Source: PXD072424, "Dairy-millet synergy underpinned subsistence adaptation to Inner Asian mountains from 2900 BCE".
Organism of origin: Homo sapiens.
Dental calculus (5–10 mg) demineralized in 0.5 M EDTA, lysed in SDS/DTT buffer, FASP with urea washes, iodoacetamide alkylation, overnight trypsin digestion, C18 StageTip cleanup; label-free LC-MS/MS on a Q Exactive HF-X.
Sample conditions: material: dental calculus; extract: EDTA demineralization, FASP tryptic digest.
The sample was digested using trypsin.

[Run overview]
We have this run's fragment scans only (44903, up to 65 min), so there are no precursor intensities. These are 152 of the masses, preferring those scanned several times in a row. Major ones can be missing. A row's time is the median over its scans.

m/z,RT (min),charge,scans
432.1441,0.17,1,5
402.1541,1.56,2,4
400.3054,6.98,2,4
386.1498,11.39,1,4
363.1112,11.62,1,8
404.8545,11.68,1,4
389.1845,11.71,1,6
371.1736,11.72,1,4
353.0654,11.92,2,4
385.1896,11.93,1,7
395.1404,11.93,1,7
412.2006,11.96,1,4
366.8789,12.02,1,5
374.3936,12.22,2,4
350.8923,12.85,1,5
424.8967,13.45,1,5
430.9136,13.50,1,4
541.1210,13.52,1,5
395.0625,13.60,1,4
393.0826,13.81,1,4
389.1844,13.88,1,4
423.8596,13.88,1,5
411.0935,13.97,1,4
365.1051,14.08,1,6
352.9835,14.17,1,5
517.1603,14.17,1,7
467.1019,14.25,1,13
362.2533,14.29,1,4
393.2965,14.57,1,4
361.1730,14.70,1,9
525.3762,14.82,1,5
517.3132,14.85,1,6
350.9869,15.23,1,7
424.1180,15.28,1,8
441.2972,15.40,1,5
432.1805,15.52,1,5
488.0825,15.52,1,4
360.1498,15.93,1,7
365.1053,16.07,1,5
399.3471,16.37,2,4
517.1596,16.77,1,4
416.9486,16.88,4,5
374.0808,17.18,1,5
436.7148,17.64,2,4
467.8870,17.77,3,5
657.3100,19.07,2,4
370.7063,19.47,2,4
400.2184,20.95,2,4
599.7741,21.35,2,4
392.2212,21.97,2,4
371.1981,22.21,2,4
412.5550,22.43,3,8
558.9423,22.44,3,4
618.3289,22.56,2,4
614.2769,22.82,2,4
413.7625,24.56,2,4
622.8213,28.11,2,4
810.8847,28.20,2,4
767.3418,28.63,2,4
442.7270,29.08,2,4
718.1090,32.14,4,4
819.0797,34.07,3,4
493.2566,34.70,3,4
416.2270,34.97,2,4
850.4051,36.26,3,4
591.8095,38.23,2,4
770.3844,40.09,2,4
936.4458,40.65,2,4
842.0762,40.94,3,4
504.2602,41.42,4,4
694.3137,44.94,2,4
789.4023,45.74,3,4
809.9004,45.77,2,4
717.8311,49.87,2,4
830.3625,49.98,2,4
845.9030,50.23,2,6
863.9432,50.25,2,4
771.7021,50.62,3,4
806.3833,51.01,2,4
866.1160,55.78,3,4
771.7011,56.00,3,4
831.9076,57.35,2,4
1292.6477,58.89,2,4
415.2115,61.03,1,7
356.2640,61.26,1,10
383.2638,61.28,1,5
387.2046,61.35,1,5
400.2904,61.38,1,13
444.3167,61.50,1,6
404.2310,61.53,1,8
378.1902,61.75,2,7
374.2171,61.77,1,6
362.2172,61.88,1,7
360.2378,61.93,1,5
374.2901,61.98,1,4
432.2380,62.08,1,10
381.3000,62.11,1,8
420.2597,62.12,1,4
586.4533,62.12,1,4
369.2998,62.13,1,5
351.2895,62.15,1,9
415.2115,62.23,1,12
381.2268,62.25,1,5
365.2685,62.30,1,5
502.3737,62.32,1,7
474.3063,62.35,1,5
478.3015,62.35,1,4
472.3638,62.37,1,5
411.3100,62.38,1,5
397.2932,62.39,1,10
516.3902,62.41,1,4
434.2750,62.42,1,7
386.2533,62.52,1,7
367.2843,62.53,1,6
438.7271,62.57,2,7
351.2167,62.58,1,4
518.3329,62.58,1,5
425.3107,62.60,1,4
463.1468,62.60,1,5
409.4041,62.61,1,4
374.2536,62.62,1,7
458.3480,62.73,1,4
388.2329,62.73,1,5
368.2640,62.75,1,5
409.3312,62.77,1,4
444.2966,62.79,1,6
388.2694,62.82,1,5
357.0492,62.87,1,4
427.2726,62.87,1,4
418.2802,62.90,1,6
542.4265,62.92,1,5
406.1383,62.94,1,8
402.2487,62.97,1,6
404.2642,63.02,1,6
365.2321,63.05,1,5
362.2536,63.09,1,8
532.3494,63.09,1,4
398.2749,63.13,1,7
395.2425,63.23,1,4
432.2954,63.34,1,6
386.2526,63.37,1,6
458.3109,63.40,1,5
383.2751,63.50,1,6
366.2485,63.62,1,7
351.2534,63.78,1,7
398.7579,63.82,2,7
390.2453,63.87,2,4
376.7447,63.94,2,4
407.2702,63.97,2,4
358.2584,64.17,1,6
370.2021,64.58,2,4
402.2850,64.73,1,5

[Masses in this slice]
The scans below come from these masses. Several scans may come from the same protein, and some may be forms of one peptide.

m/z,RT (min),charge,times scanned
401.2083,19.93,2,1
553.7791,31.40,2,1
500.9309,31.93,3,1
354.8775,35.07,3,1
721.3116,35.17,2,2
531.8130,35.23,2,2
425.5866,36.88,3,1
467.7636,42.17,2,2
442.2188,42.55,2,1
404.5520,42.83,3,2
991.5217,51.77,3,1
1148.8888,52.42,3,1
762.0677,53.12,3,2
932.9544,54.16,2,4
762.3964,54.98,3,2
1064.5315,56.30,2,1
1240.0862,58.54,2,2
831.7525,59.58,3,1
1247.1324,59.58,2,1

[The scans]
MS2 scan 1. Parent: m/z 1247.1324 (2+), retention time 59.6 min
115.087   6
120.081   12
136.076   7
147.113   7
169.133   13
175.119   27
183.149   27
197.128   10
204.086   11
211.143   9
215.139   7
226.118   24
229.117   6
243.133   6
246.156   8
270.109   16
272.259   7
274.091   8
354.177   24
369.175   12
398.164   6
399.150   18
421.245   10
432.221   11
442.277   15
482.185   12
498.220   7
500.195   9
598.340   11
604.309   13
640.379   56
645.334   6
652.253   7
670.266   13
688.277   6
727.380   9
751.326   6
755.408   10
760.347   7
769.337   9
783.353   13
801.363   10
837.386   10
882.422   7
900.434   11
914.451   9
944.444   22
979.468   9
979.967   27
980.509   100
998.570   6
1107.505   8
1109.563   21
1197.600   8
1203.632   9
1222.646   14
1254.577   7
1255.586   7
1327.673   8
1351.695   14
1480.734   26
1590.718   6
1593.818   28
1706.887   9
What each peak is: {"980.51": "y8", "1593.82": "y13", "175.12": "y1", "1480.73": "y12", "1109.56": "y9", "399.15": "PGDQ(deam) internal", "270.11": "PGD internal", "1222.65": "y10", "1351.70": "y11", "169.13": "a2", "369.18": "b4", "120.08": "immonium F", "900.43": "b9", "598.34": "y4", "197.13": "b2", "769.34": "b8-H2O", "727.38": "y5", "500.20": "PGDQ(deam)T internal", "1706.89": "y14", "1197.60": "y21^2", "136.08": "immonium Y", "882.42": "b9-H2O", "498.22": "b5", "1255.59": "b12-NH3 isotope", "215.14": "TI internal", "1254.58": "b12-NH3", "243.13": "IQ(deam) internal", "229.12": "VE internal"}
Peptide: VPGDQ(deam)TSTIIQ(deam)ELEPGVEYFIR (confidence 0.90)
From: Tenascin (TNC, P24821)

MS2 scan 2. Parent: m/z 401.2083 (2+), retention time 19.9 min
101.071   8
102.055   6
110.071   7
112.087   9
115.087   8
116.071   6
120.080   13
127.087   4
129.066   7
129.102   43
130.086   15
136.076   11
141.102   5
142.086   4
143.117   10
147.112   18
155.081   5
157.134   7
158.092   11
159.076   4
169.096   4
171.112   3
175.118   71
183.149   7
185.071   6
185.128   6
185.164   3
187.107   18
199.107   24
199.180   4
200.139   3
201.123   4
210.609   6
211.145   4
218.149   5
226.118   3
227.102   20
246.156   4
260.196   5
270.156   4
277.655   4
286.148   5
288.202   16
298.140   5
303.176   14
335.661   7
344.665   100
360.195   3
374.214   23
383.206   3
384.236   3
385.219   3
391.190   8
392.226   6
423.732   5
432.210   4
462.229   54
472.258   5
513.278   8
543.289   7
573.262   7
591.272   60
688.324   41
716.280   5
What each peak is: {"344.67": "y6^2", "175.12": "y1", "591.27": "y5", "462.23": "y4", "688.32": "y6", "199.11": "PE-CO internal", "227.10": "PE internal", "158.09": "y1-NH3", "112.09": "immonium R-NH3", "391.19": "y3", "335.66": "y6-H2O^2", "573.26": "y5-H2O", "183.15": "a2", "102.06": "immonium E", "298.14": "PEA internal", "211.15": "b2"}
Peptide: IPEATN(deam)R (confidence 0.99)
From: Antithrombin-III (SERPINC1, P01008)

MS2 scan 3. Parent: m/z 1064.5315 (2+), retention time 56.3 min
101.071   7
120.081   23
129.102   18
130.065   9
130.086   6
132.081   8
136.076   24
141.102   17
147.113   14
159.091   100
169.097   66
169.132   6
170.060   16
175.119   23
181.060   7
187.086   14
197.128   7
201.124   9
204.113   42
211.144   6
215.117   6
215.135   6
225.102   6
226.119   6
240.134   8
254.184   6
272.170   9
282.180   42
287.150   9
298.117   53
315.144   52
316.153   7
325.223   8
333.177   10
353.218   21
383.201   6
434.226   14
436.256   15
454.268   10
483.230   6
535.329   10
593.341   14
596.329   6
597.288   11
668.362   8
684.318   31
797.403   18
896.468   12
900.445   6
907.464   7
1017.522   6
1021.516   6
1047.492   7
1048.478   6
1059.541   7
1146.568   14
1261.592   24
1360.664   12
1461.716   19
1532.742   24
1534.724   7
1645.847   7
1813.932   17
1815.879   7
What each peak is: {"159.09": "immonium W", "169.10": "PA internal", "298.12": "b2-NH3", "315.14": "b2", "282.18": "PAI internal", "684.32": "y6", "1261.59": "y11", "1532.74": "y14", "136.08": "immonium Y", "353.22": "PAIA internal", "1461.72": "y13", "129.10": "y1-H2O", "797.40": "y7", "141.10": "PA-CO internal", "1813.93": "y17", "1146.57": "y10", "434.23": "y4", "147.11": "y1", "1360.66": "y12", "896.47": "y8", "597.29": "y5", "454.27": "PAIAT internal", "333.18": "y3", "201.12": "TV internal", "287.15": "a2", "1059.54": "y9", "316.15": "y3-NH3", "1645.85": "y15", "101.07": "immonium Q", "907.46": "y17^2", "226.12": "QP internal", "130.09": "y1-NH3", "596.33": "b5", "483.23": "b4"}
Peptide: WQPAIATVDSYVISYTGEK (confidence 0.99)
From: Tenascin (TNC, P24821)

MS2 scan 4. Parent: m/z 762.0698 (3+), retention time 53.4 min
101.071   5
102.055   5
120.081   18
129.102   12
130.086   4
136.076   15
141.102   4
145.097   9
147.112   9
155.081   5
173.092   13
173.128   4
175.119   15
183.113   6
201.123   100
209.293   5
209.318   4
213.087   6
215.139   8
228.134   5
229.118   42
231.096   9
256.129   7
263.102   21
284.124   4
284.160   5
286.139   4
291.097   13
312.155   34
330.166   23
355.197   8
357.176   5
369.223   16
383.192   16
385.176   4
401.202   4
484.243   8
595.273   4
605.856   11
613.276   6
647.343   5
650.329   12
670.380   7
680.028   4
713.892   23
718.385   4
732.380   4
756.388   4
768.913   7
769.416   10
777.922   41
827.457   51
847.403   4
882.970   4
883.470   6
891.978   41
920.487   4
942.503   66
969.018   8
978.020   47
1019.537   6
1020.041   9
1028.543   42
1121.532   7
What each peak is: {"201.12": "a2", "942.50": "y16^2", "827.46": "y14^2", "978.02": "y17^2", "1028.54": "y18^2", "229.12": "b2", "891.98": "y15^2", "777.92": "y13^2", "312.16": "b3-H2O", "713.89": "y12^2", "330.17": "b3", "383.19": "b4-H2O", "369.22": "y3", "175.12": "y1", "173.09": "TA internal", "605.86": "y10^2", "769.42": "y13-NH3^2", "1020.04": "y18-H2O^2 isotope", "145.10": "TA-CO internal", "231.10": "TE internal", "215.14": "LT internal", "484.24": "b5-H2O", "969.02": "y17-H2O^2", "670.38": "y11^2", "768.91": "y13-H2O^2", "1019.54": "y18-H2O^2", "883.47": "y15-NH3^2", "613.28": "b6-H2O", "213.09": "TE-H2O internal", "357.18": "EVQ internal", "155.08": "TA-H2O internal", "228.13": "VQ internal", "101.07": "immonium Q", "102.06": "immonium E", "882.97": "y15-H2O^2", "756.39": "prec-NH3^3", "401.20": "b4"}
Peptide: DLTATEVQSETALLTWRPPR (confidence 0.99)
From: Tenascin (TNC, P24821)

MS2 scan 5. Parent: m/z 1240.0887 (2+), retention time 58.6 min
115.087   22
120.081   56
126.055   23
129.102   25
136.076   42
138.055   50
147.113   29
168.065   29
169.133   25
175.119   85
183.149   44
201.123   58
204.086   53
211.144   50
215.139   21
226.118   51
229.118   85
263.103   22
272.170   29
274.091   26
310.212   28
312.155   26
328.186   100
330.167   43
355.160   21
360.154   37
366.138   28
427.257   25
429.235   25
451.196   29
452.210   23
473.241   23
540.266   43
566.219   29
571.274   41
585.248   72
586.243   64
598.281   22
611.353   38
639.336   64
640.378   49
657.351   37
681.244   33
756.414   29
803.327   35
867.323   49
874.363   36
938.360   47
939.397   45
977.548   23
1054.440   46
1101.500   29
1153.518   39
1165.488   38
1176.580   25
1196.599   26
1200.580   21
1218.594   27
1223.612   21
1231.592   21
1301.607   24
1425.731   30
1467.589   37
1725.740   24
What each peak is: {"328.19": "b3", "229.12": "b2", "175.12": "y1", "639.34": "b6-H2O", "201.12": "a2", "330.17": "VTE internal", "657.35": "b6", "451.20": "y3", "756.41": "b7", "312.16": "VTE-H2O internal", "429.24": "VVTE internal", "427.26": "b4"}
Peptide: DLVVTEVTEETVNLAWDNEM(ox)R (confidence 0.90)
From: Tenascin (TNC, P24821)

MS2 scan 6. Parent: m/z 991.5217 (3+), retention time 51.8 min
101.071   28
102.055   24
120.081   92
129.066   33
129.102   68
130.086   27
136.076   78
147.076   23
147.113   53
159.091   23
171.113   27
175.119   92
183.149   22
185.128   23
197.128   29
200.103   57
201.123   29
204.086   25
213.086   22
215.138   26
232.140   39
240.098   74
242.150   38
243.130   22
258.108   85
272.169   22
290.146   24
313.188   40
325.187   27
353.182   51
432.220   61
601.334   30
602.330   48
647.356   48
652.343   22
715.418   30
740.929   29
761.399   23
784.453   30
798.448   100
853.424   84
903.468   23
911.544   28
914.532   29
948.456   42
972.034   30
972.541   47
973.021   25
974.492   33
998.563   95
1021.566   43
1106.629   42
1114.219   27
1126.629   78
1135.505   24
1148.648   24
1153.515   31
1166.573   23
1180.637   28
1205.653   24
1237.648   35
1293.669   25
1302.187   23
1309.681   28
What each peak is: {"798.45": "y8", "175.12": "y1", "120.08": "immonium F", "258.11": "b2", "240.10": "b2-H2O", "432.22": "y4", "353.18": "b3-H2O", "972.54": "y18^2 isotope", "1021.57": "y19^2", "1106.63": "y21^2", "232.14": "y2", "1237.65": "y23^2", "784.45": "y15^2", "972.03": "y18^2", "740.93": "y14^2", "101.07": "immonium Q", "1205.65": "y23-CH4SO^2", "102.06": "a1"}
Peptide: EQLQDM(ox)GLVDLFSPEKSKLPGIVAEGR (confidence 0.98)
From: Antithrombin-III (SERPINC1, P01008)

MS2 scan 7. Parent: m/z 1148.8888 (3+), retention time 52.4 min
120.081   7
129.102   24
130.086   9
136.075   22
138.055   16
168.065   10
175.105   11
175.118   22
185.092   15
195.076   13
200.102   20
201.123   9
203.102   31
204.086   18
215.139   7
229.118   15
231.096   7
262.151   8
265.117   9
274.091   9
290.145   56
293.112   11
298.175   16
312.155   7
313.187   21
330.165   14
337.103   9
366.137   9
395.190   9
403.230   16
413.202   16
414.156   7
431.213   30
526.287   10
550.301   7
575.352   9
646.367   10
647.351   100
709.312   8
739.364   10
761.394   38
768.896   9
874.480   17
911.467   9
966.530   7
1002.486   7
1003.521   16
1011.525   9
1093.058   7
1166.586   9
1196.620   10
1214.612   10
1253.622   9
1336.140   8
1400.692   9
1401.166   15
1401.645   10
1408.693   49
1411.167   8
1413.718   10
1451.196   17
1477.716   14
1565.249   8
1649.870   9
What each peak is: {"1408.69": "y12", "203.10": "b2", "431.21": "b4", "175.12": "y1", "136.08": "immonium Y", "1451.20": "y25^2", "298.18": "b3-H2O", "413.20": "b4-H2O", "185.09": "b2-H2O", "330.17": "TID internal", "175.11": "a2", "1196.62": "y10", "526.29": "b5-H2O", "1649.87": "y14", "911.47": "y16^2", "768.90": "y13^2", "1011.53": "y18^2", "575.35": "y5", "1336.14": "y23^2", "1565.25": "y27^2", "262.15": "y2", "312.16": "TID-H2O internal", "966.53": "y8", "1093.06": "y19^2"}
Peptide: TTIDLTEDENQYSIGN(deam)LKPDTEYEVSLISR (confidence 0.95)
From: Tenascin (TNC, P24821)

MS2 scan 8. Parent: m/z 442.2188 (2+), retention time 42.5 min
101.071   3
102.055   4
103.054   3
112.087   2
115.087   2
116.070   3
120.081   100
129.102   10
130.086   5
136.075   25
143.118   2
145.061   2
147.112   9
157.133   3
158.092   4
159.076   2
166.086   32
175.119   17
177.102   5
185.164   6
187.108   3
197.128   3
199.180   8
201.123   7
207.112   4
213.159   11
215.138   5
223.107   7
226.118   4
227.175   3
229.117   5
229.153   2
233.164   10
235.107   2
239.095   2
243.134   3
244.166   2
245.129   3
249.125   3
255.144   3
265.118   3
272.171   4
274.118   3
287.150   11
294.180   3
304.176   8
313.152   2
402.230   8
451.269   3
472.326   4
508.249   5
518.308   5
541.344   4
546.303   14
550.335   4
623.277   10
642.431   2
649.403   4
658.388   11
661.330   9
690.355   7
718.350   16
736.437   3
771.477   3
What each peak is: {"120.08": "immonium F", "166.09": "y1", "718.35": "b6", "546.30": "b4", "287.15": "b2-NH3", "661.33": "b5", "304.18": "b2", "690.36": "a6", "223.11": "y2", "518.31": "a4", "215.14": "IE-CO internal", "102.06": "immonium E", "243.13": "IE internal", "112.09": "immonium R-NH3"}
Peptide: FRIEDGF (confidence 0.85) or another sequence or form (confidence 0.15)
From: Antithrombin-III (SERPINC1, P01008)

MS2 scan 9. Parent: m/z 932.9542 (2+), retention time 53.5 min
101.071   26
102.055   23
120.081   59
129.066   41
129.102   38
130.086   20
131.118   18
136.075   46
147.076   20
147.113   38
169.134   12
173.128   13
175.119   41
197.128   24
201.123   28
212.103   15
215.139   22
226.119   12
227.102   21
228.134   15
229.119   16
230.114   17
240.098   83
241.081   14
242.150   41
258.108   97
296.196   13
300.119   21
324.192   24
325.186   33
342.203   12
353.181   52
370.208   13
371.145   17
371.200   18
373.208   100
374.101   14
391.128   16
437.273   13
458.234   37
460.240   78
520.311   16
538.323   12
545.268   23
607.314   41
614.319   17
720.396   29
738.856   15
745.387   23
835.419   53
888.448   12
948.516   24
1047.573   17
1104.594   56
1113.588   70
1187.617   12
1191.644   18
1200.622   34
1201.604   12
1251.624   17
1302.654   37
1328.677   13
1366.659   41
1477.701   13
What each peak is: {"373.21": "y3", "258.11": "b2", "240.10": "b2-H2O", "460.24": "y4", "120.08": "immonium F", "1104.59": "y10", "835.42": "y7", "353.18": "b3-H2O", "1366.66": "y12", "242.15": "QL internal", "607.31": "y5", "129.10": "y1-H2O", "147.11": "y1", "1302.65": "y12-CH4SO", "720.40": "y6", "201.12": "DL-CO internal", "101.07": "immonium Q", "102.06": "a1", "227.10": "PE internal", "130.09": "y1-NH3", "1047.57": "y9", "230.11": "a2", "1251.62": "y11", "229.12": "DL internal", "391.13": "QDM(ox) internal", "738.86": "y13-H2O^2", "241.08": "b2-NH3", "370.21": "QLQ internal"}
Peptide: EQLQDM(ox)GLVDLFSPEK (confidence 0.99)
From: Antithrombin-III (SERPINC1, P01008)

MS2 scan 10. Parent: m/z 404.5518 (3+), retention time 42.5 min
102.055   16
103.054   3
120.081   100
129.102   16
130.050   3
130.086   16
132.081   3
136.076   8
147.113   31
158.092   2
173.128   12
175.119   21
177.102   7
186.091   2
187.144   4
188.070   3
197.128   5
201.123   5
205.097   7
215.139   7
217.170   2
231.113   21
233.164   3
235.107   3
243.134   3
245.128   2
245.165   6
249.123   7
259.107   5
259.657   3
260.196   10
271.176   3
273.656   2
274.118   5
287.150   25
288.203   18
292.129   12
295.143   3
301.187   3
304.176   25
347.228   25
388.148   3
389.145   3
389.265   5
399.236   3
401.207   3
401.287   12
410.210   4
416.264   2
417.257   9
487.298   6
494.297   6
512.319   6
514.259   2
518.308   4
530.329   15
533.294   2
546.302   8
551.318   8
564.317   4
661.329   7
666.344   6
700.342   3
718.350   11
Against scan 8, this peptide measures about 328.21 Da heavier. The peaks in common include scan 8's b2, b4, b5 and b6. Moved by the same mass: that scan's y1 to 494.30 (y4 here), y2 to 551.32 (y5 here).
What each peak is: {"120.08": "immonium F", "147.11": "y1", "287.15": "b2-NH3", "304.18": "b2", "347.23": "y3", "129.10": "y1-H2O", "102.06": "immonium E", "130.09": "y1-NH3", "173.13": "SL-CO internal", "292.13": "GFS internal", "718.35": "b6", "260.20": "y2", "417.26": "b3", "546.30": "b4", "551.32": "y5", "661.33": "b5", "215.14": "IE-CO internal", "205.10": "GF internal", "177.10": "GF-CO internal", "494.30": "y4", "666.34": "y6", "201.12": "SL internal", "274.12": "GFS-H2O internal", "389.27": "a3", "518.31": "a4", "700.34": "b6-H2O", "399.24": "RIE internal", "243.13": "IE internal", "235.11": "FS internal", "514.26": "RIED internal", "273.66": "b4^2"}
Peptide: FRIEDGFSLK (confidence 0.99)
From: Antithrombin-III (SERPINC1, P01008)

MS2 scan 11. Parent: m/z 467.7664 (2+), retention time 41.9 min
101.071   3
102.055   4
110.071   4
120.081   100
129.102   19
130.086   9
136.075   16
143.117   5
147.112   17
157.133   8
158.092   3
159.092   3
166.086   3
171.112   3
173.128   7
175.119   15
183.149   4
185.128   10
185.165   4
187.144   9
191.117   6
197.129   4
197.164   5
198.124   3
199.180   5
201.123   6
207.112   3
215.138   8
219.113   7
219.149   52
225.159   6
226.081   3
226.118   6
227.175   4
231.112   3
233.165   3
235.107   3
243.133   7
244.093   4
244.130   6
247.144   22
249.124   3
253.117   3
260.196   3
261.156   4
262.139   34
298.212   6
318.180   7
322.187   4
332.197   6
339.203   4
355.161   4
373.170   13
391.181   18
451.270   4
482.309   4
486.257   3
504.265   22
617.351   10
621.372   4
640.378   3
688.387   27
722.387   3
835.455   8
What each peak is: {"120.08": "immonium F", "219.15": "a2", "262.14": "y2", "688.39": "y6", "504.27": "y4", "247.14": "b2", "129.10": "y1-H2O", "391.18": "y3", "147.11": "y1", "373.17": "y3-H2O", "617.35": "y5", "185.13": "AI internal", "130.09": "y1-NH3", "835.46": "y7", "157.13": "AI-CO internal", "215.14": "LE-CO internal", "318.18": "b3", "243.13": "LE internal", "219.11": "FA internal", "244.13": "y2-H2O", "298.21": "AIL internal", "191.12": "FA-CO internal", "332.20": "FAI internal", "199.18": "IL-CO internal", "227.18": "IL internal", "102.06": "immonium E", "486.26": "y4-H2O"}
Peptide: VFAILEN(deam)K (confidence 0.99)
From: Tenascin (TNC, P24821)

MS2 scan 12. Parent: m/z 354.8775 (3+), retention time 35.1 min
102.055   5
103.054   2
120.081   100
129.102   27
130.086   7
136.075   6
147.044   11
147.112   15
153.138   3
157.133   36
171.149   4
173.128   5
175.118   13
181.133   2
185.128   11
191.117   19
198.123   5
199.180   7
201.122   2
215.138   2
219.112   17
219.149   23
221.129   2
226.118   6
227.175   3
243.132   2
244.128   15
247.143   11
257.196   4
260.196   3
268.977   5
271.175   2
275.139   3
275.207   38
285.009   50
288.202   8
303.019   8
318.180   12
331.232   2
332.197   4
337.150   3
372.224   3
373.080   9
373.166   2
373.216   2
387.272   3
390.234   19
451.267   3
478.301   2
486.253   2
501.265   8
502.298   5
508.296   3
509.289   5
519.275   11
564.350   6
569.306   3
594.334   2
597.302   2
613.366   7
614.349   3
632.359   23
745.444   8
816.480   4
Compared with scan 11, this peptide measures about 128.09 Da heavier. Recurring here: scan 11's b2, b3 and y1. Moved by the same mass: that scan's y2 to 390.23 (y3 here), y3 to 519.28 (y4 here), y4 to 632.36 (y5 here), y5 to 745.44 (y6 here), y6 to 816.48 (y7 here).
What each peak is: {"120.08": "immonium F", "275.21": "y2", "157.13": "AI-CO internal", "129.10": "y1-H2O", "632.36": "y5", "219.15": "a2", "390.23": "y3", "191.12": "FA-CO internal", "219.11": "FA internal", "244.13": "N(deam)K internal", "147.11": "y1", "318.18": "b3", "247.14": "b2", "519.28": "y4", "185.13": "AI internal", "745.44": "y6", "501.27": "y4-H2O", "130.09": "y1-NH3", "199.18": "IL-CO internal", "102.06": "immonium E", "332.20": "FAI internal", "257.20": "y2-H2O", "816.48": "y7", "227.18": "IL internal", "372.22": "y3-H2O", "614.35": "y5-H2O", "215.14": "LE-CO internal", "243.13": "LE internal", "486.25": "LEN(deam)K internal"}
Peptide: VFAILEN(deam)KK (confidence 0.99)
From: Tenascin (TNC, P24821)

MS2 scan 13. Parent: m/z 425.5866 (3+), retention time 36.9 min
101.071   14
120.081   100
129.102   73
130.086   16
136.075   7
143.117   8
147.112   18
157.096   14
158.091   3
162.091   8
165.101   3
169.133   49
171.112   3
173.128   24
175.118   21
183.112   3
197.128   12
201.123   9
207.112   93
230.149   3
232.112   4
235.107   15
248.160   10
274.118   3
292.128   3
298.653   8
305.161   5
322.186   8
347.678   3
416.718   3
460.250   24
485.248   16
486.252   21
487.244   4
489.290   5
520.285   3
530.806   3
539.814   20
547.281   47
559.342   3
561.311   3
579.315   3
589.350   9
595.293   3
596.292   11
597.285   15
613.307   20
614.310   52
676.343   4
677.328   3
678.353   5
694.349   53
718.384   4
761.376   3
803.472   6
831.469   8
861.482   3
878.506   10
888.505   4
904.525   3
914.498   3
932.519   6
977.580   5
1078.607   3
What each peak is: {"129.10": "y1-H2O", "169.13": "a2", "539.81": "y9^2", "147.11": "y1", "130.09": "y1-NH3", "197.13": "b2", "248.16": "y2", "878.51": "y7", "589.35": "y10^2", "136.08": "immonium Y", "489.29": "y8^2", "977.58": "y8", "530.81": "y9-H2O^2", "230.15": "y2-H2O", "559.34": "y5", "861.48": "y7-NH3", "914.50": "b8"}
Peptide: PVTVYRPTLTK (confidence 0.99)
From: Isoform 3 of Periostin (POSTN, Q15063-3)

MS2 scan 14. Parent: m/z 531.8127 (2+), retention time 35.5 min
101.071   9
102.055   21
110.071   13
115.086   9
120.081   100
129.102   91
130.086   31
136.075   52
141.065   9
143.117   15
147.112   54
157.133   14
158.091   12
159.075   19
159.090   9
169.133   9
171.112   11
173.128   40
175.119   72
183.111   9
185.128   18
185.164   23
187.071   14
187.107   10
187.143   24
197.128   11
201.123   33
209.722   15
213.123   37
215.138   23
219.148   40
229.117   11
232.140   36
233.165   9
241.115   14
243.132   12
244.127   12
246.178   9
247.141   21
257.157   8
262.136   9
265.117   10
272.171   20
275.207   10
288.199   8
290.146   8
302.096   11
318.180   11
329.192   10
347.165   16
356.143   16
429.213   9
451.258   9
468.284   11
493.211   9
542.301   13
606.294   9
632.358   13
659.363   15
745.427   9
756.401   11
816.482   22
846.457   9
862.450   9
Same neutral mass as scan 12, at another charge and at about the same time. The peaks in common include that scan's b2, b3, y1, y2, y5 and y7.
What each peak is: {"120.08": "immonium F", "129.10": "y1-H2O", "147.11": "y1", "219.15": "a2", "130.09": "y1-NH3", "816.48": "y7", "247.14": "b2", "102.06": "immonium E", "632.36": "y5", "318.18": "b3", "275.21": "y2"}
Peptide: VFAILEN(deam)KK (confidence 0.90)
From: Tenascin (TNC, P24821)

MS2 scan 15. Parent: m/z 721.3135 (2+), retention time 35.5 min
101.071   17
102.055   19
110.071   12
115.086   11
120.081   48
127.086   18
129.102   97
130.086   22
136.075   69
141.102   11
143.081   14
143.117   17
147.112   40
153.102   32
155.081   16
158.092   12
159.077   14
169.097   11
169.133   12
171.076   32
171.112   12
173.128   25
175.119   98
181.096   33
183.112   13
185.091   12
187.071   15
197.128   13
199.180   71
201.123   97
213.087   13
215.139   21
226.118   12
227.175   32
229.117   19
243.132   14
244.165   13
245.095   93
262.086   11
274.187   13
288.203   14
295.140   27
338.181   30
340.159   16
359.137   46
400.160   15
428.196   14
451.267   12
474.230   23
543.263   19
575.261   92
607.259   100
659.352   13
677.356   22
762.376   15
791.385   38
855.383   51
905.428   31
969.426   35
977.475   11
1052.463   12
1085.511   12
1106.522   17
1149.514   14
What each peak is: {"607.26": "y9^2", "175.12": "y1", "201.12": "a2", "575.26": "y9-CH4SO^2", "136.08": "immonium Y", "855.38": "y6", "359.14": "PM(ox)N internal", "791.39": "y6-CH4SO", "969.43": "y7", "905.43": "y7-CH4SO", "338.18": "y2", "229.12": "b2", "428.20": "y6^2", "1149.51": "y9-CH4SO", "451.27": "y3", "158.09": "y1-NH3", "1052.46": "y8-CH4SO"}
Peptide: DIPM(ox)NPM(ox)C(cam)IYR (confidence 0.65) or another sequence or form (confidence 0.35)
From: Antithrombin-III (SERPINC1, P01008), if the peptide is right

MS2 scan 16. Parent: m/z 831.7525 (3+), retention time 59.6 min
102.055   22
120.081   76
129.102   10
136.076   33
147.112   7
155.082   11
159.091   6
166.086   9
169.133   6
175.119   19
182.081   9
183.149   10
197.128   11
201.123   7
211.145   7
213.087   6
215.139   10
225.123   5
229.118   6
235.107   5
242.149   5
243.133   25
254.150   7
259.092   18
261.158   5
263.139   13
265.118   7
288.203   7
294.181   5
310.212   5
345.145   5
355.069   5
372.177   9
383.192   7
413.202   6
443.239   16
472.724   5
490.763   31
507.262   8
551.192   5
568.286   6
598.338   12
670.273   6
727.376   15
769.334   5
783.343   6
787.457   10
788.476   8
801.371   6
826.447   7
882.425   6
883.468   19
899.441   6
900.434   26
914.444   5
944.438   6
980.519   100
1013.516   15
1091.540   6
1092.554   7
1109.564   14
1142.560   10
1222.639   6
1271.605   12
The same neutral mass as scan 1, at another charge and at about the same time. The peaks in common include scan 1's b2, b9, y1, y4, y5, y8, y9 and y10.
What each peak is: {"980.52": "y8", "120.08": "immonium F", "136.08": "immonium Y", "490.76": "y8^2", "900.43": "b9", "243.13": "IQ(deam) internal", "102.06": "immonium E", "883.47": "y7", "175.12": "y1", "259.09": "Q(deam)E internal", "1013.52": "b10", "727.38": "y5", "1109.56": "y9", "1271.61": "b12", "598.34": "y4", "155.08": "PG internal", "197.13": "b2", "215.14": "TI internal", "1142.56": "b11", "372.18": "IQ(deam)E internal", "201.12": "VE-CO internal", "254.15": "b3", "383.19": "EPGV internal", "826.45": "y6", "288.20": "y2", "882.43": "b9-H2O", "1222.64": "y10", "169.13": "a2", "1091.54": "y9-H2O", "229.12": "VE internal", "769.33": "b8-H2O", "261.16": "FI internal"}
Peptide: VPGDQ(deam)TSTIIQ(deam)ELEPGVEYFIR (confidence 0.90)
From: Tenascin (TNC, P24821)

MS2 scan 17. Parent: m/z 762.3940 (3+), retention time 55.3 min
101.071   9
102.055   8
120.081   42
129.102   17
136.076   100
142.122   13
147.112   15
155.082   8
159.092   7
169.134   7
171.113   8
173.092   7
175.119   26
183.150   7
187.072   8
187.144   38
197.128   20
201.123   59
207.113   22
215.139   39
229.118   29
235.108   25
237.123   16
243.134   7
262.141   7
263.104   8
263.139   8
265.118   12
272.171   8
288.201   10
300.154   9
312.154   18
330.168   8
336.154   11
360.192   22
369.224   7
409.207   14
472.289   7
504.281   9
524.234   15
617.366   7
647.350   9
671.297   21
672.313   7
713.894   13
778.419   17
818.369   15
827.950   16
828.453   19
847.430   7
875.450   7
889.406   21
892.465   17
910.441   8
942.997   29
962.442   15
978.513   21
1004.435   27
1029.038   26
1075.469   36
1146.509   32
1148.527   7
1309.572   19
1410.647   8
Against scan 4, this peptide measures about 0.97 Da heavier. Recurring here: that scan's b2, b3, y1, y3 and y12^2. Shifted by that mass, divided by the ion's charge: that scan's y13^2 to 778.42, y14^2 to 827.95, y15^2 to 892.47, y16^2 to 943.00, y17^2 to 978.51.
What each peak is: {"201.12": "a2", "1075.47": "b10", "943.00": "y16^2", "229.12": "b2", "175.12": "y1", "1029.04": "y18^2", "978.51": "y17^2", "828.45": "y14^2 isotope", "312.15": "b3-H2O", "778.42": "y13^2", "892.47": "y15^2", "827.95": "y14^2", "713.89": "y12^2", "330.17": "b3", "272.17": "y2", "102.06": "immonium E", "159.09": "immonium W", "369.22": "y3"}
Peptide: DLTATEVQ(deam)SETALLTWRPPR (confidence 0.98)
From: Tenascin (TNC, P24821)

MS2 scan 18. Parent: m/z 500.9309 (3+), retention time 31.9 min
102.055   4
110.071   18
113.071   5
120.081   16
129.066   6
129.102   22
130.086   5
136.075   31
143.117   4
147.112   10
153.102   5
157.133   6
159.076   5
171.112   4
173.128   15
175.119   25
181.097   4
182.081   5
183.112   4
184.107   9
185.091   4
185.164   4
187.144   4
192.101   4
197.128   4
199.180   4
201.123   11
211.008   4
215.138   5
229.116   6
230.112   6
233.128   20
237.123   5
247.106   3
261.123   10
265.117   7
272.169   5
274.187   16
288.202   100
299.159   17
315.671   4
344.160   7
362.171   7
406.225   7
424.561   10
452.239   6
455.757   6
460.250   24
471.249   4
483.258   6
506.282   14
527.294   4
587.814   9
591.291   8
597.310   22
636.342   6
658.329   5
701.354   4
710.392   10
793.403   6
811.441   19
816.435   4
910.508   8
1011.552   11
What each peak is: {"136.08": "immonium Y", "175.12": "y1", "460.25": "y4", "597.31": "y5", "811.44": "y7", "110.07": "immonium H", "299.16": "y5^2", "274.19": "y2", "506.28": "y9^2", "1011.55": "y9", "424.56": "y11^3", "710.39": "y6", "587.81": "y10^2", "910.51": "y8", "406.23": "y7^2", "344.16": "TPY-H2O internal", "362.17": "TPY internal", "230.11": "b3", "455.76": "y8^2", "129.07": "b2", "636.34": "y11^2", "102.06": "immonium E"}
Peptide: AGTPYTVTLHGEVR (confidence 0.99)
From: Tenascin (TNC, P24821)

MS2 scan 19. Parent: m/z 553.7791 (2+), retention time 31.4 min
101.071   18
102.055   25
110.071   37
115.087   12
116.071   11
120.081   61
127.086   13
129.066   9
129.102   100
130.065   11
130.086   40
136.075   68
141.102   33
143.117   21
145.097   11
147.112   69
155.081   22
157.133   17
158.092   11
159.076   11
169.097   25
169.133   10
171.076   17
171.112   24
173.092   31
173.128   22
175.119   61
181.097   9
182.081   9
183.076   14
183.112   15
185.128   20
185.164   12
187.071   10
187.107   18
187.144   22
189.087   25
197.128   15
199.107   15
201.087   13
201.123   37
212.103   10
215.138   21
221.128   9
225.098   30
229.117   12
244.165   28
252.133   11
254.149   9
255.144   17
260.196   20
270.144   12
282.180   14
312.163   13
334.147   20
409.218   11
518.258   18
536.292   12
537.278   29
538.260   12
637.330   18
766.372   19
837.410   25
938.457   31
What each peak is: {"175.12": "y1", "120.08": "immonium F", "141.10": "a2", "938.46": "y8", "837.41": "y7", "169.10": "b2", "102.06": "immonium E", "766.37": "y6", "637.33": "y5", "518.26": "y9^2", "538.26": "y4", "270.14": "b3", "409.22": "y3", "252.13": "b3-H2O", "158.09": "y1-NH3"}
Peptide: APTAQ(deam)VESFR (confidence 0.99)
From: Tenascin (TNC, P24821)

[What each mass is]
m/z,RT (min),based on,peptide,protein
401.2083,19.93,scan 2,IPEATN(deam)R,SERPINC1
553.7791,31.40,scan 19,APTAQ(deam)VESFR,TNC
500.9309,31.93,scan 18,AGTPYTVTLHGEVR,TNC
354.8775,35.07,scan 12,VFAILEN(deam)KK,TNC
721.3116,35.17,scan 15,DIPM(ox)NPM(ox)C(cam)IYR (uncertain),"SERPINC1, if the peptide is right"
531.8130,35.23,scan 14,VFAILEN(deam)KK,TNC
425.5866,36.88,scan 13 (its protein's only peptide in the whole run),PVTVYRPTLTK,POSTN (rests on one peptide)
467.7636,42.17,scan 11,VFAILEN(deam)K,TNC
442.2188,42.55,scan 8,FRIEDGF,SERPINC1
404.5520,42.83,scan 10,FRIEDGFSLK,SERPINC1
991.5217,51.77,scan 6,EQLQDM(ox)GLVDLFSPEKSKLPGIVAEGR,SERPINC1
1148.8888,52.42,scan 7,TTIDLTEDENQYSIGN(deam)LKPDTEYEVSLISR,TNC
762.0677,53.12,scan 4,DLTATEVQSETALLTWRPPR,TNC
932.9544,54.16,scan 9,EQLQDM(ox)GLVDLFSPEK,SERPINC1
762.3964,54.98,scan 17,DLTATEVQ(deam)SETALLTWRPPR,TNC
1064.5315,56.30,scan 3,WQPAIATVDSYVISYTGEK,TNC
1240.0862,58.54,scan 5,DLVVTEVTEETVNLAWDNEM(ox)R,TNC
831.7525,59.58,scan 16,VPGDQ(deam)TSTIIQ(deam)ELEPGVEYFIR,TNC
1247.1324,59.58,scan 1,VPGDQ(deam)TSTIIQ(deam)ELEPGVEYFIR,TNC

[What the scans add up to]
- Scans 1, 3, 4, 5, 7, 11, 12, 14, 16, 17, 18 and 19: 9 peptides of Tenascin (TNC, P24821). These scans cover residues 628-648, 670-700, 847-876, 1318-1331, 1732-1741, 1819-1837 and 1892-1911 of its 2201 residues.
- Scans 2, 6, 8, 9 and 10: 5 peptides of Antithrombin-III (SERPINC1, P01008). These scans cover residues 72-78 and 355-391 of its 464 residues. Scan 15 may belong here too.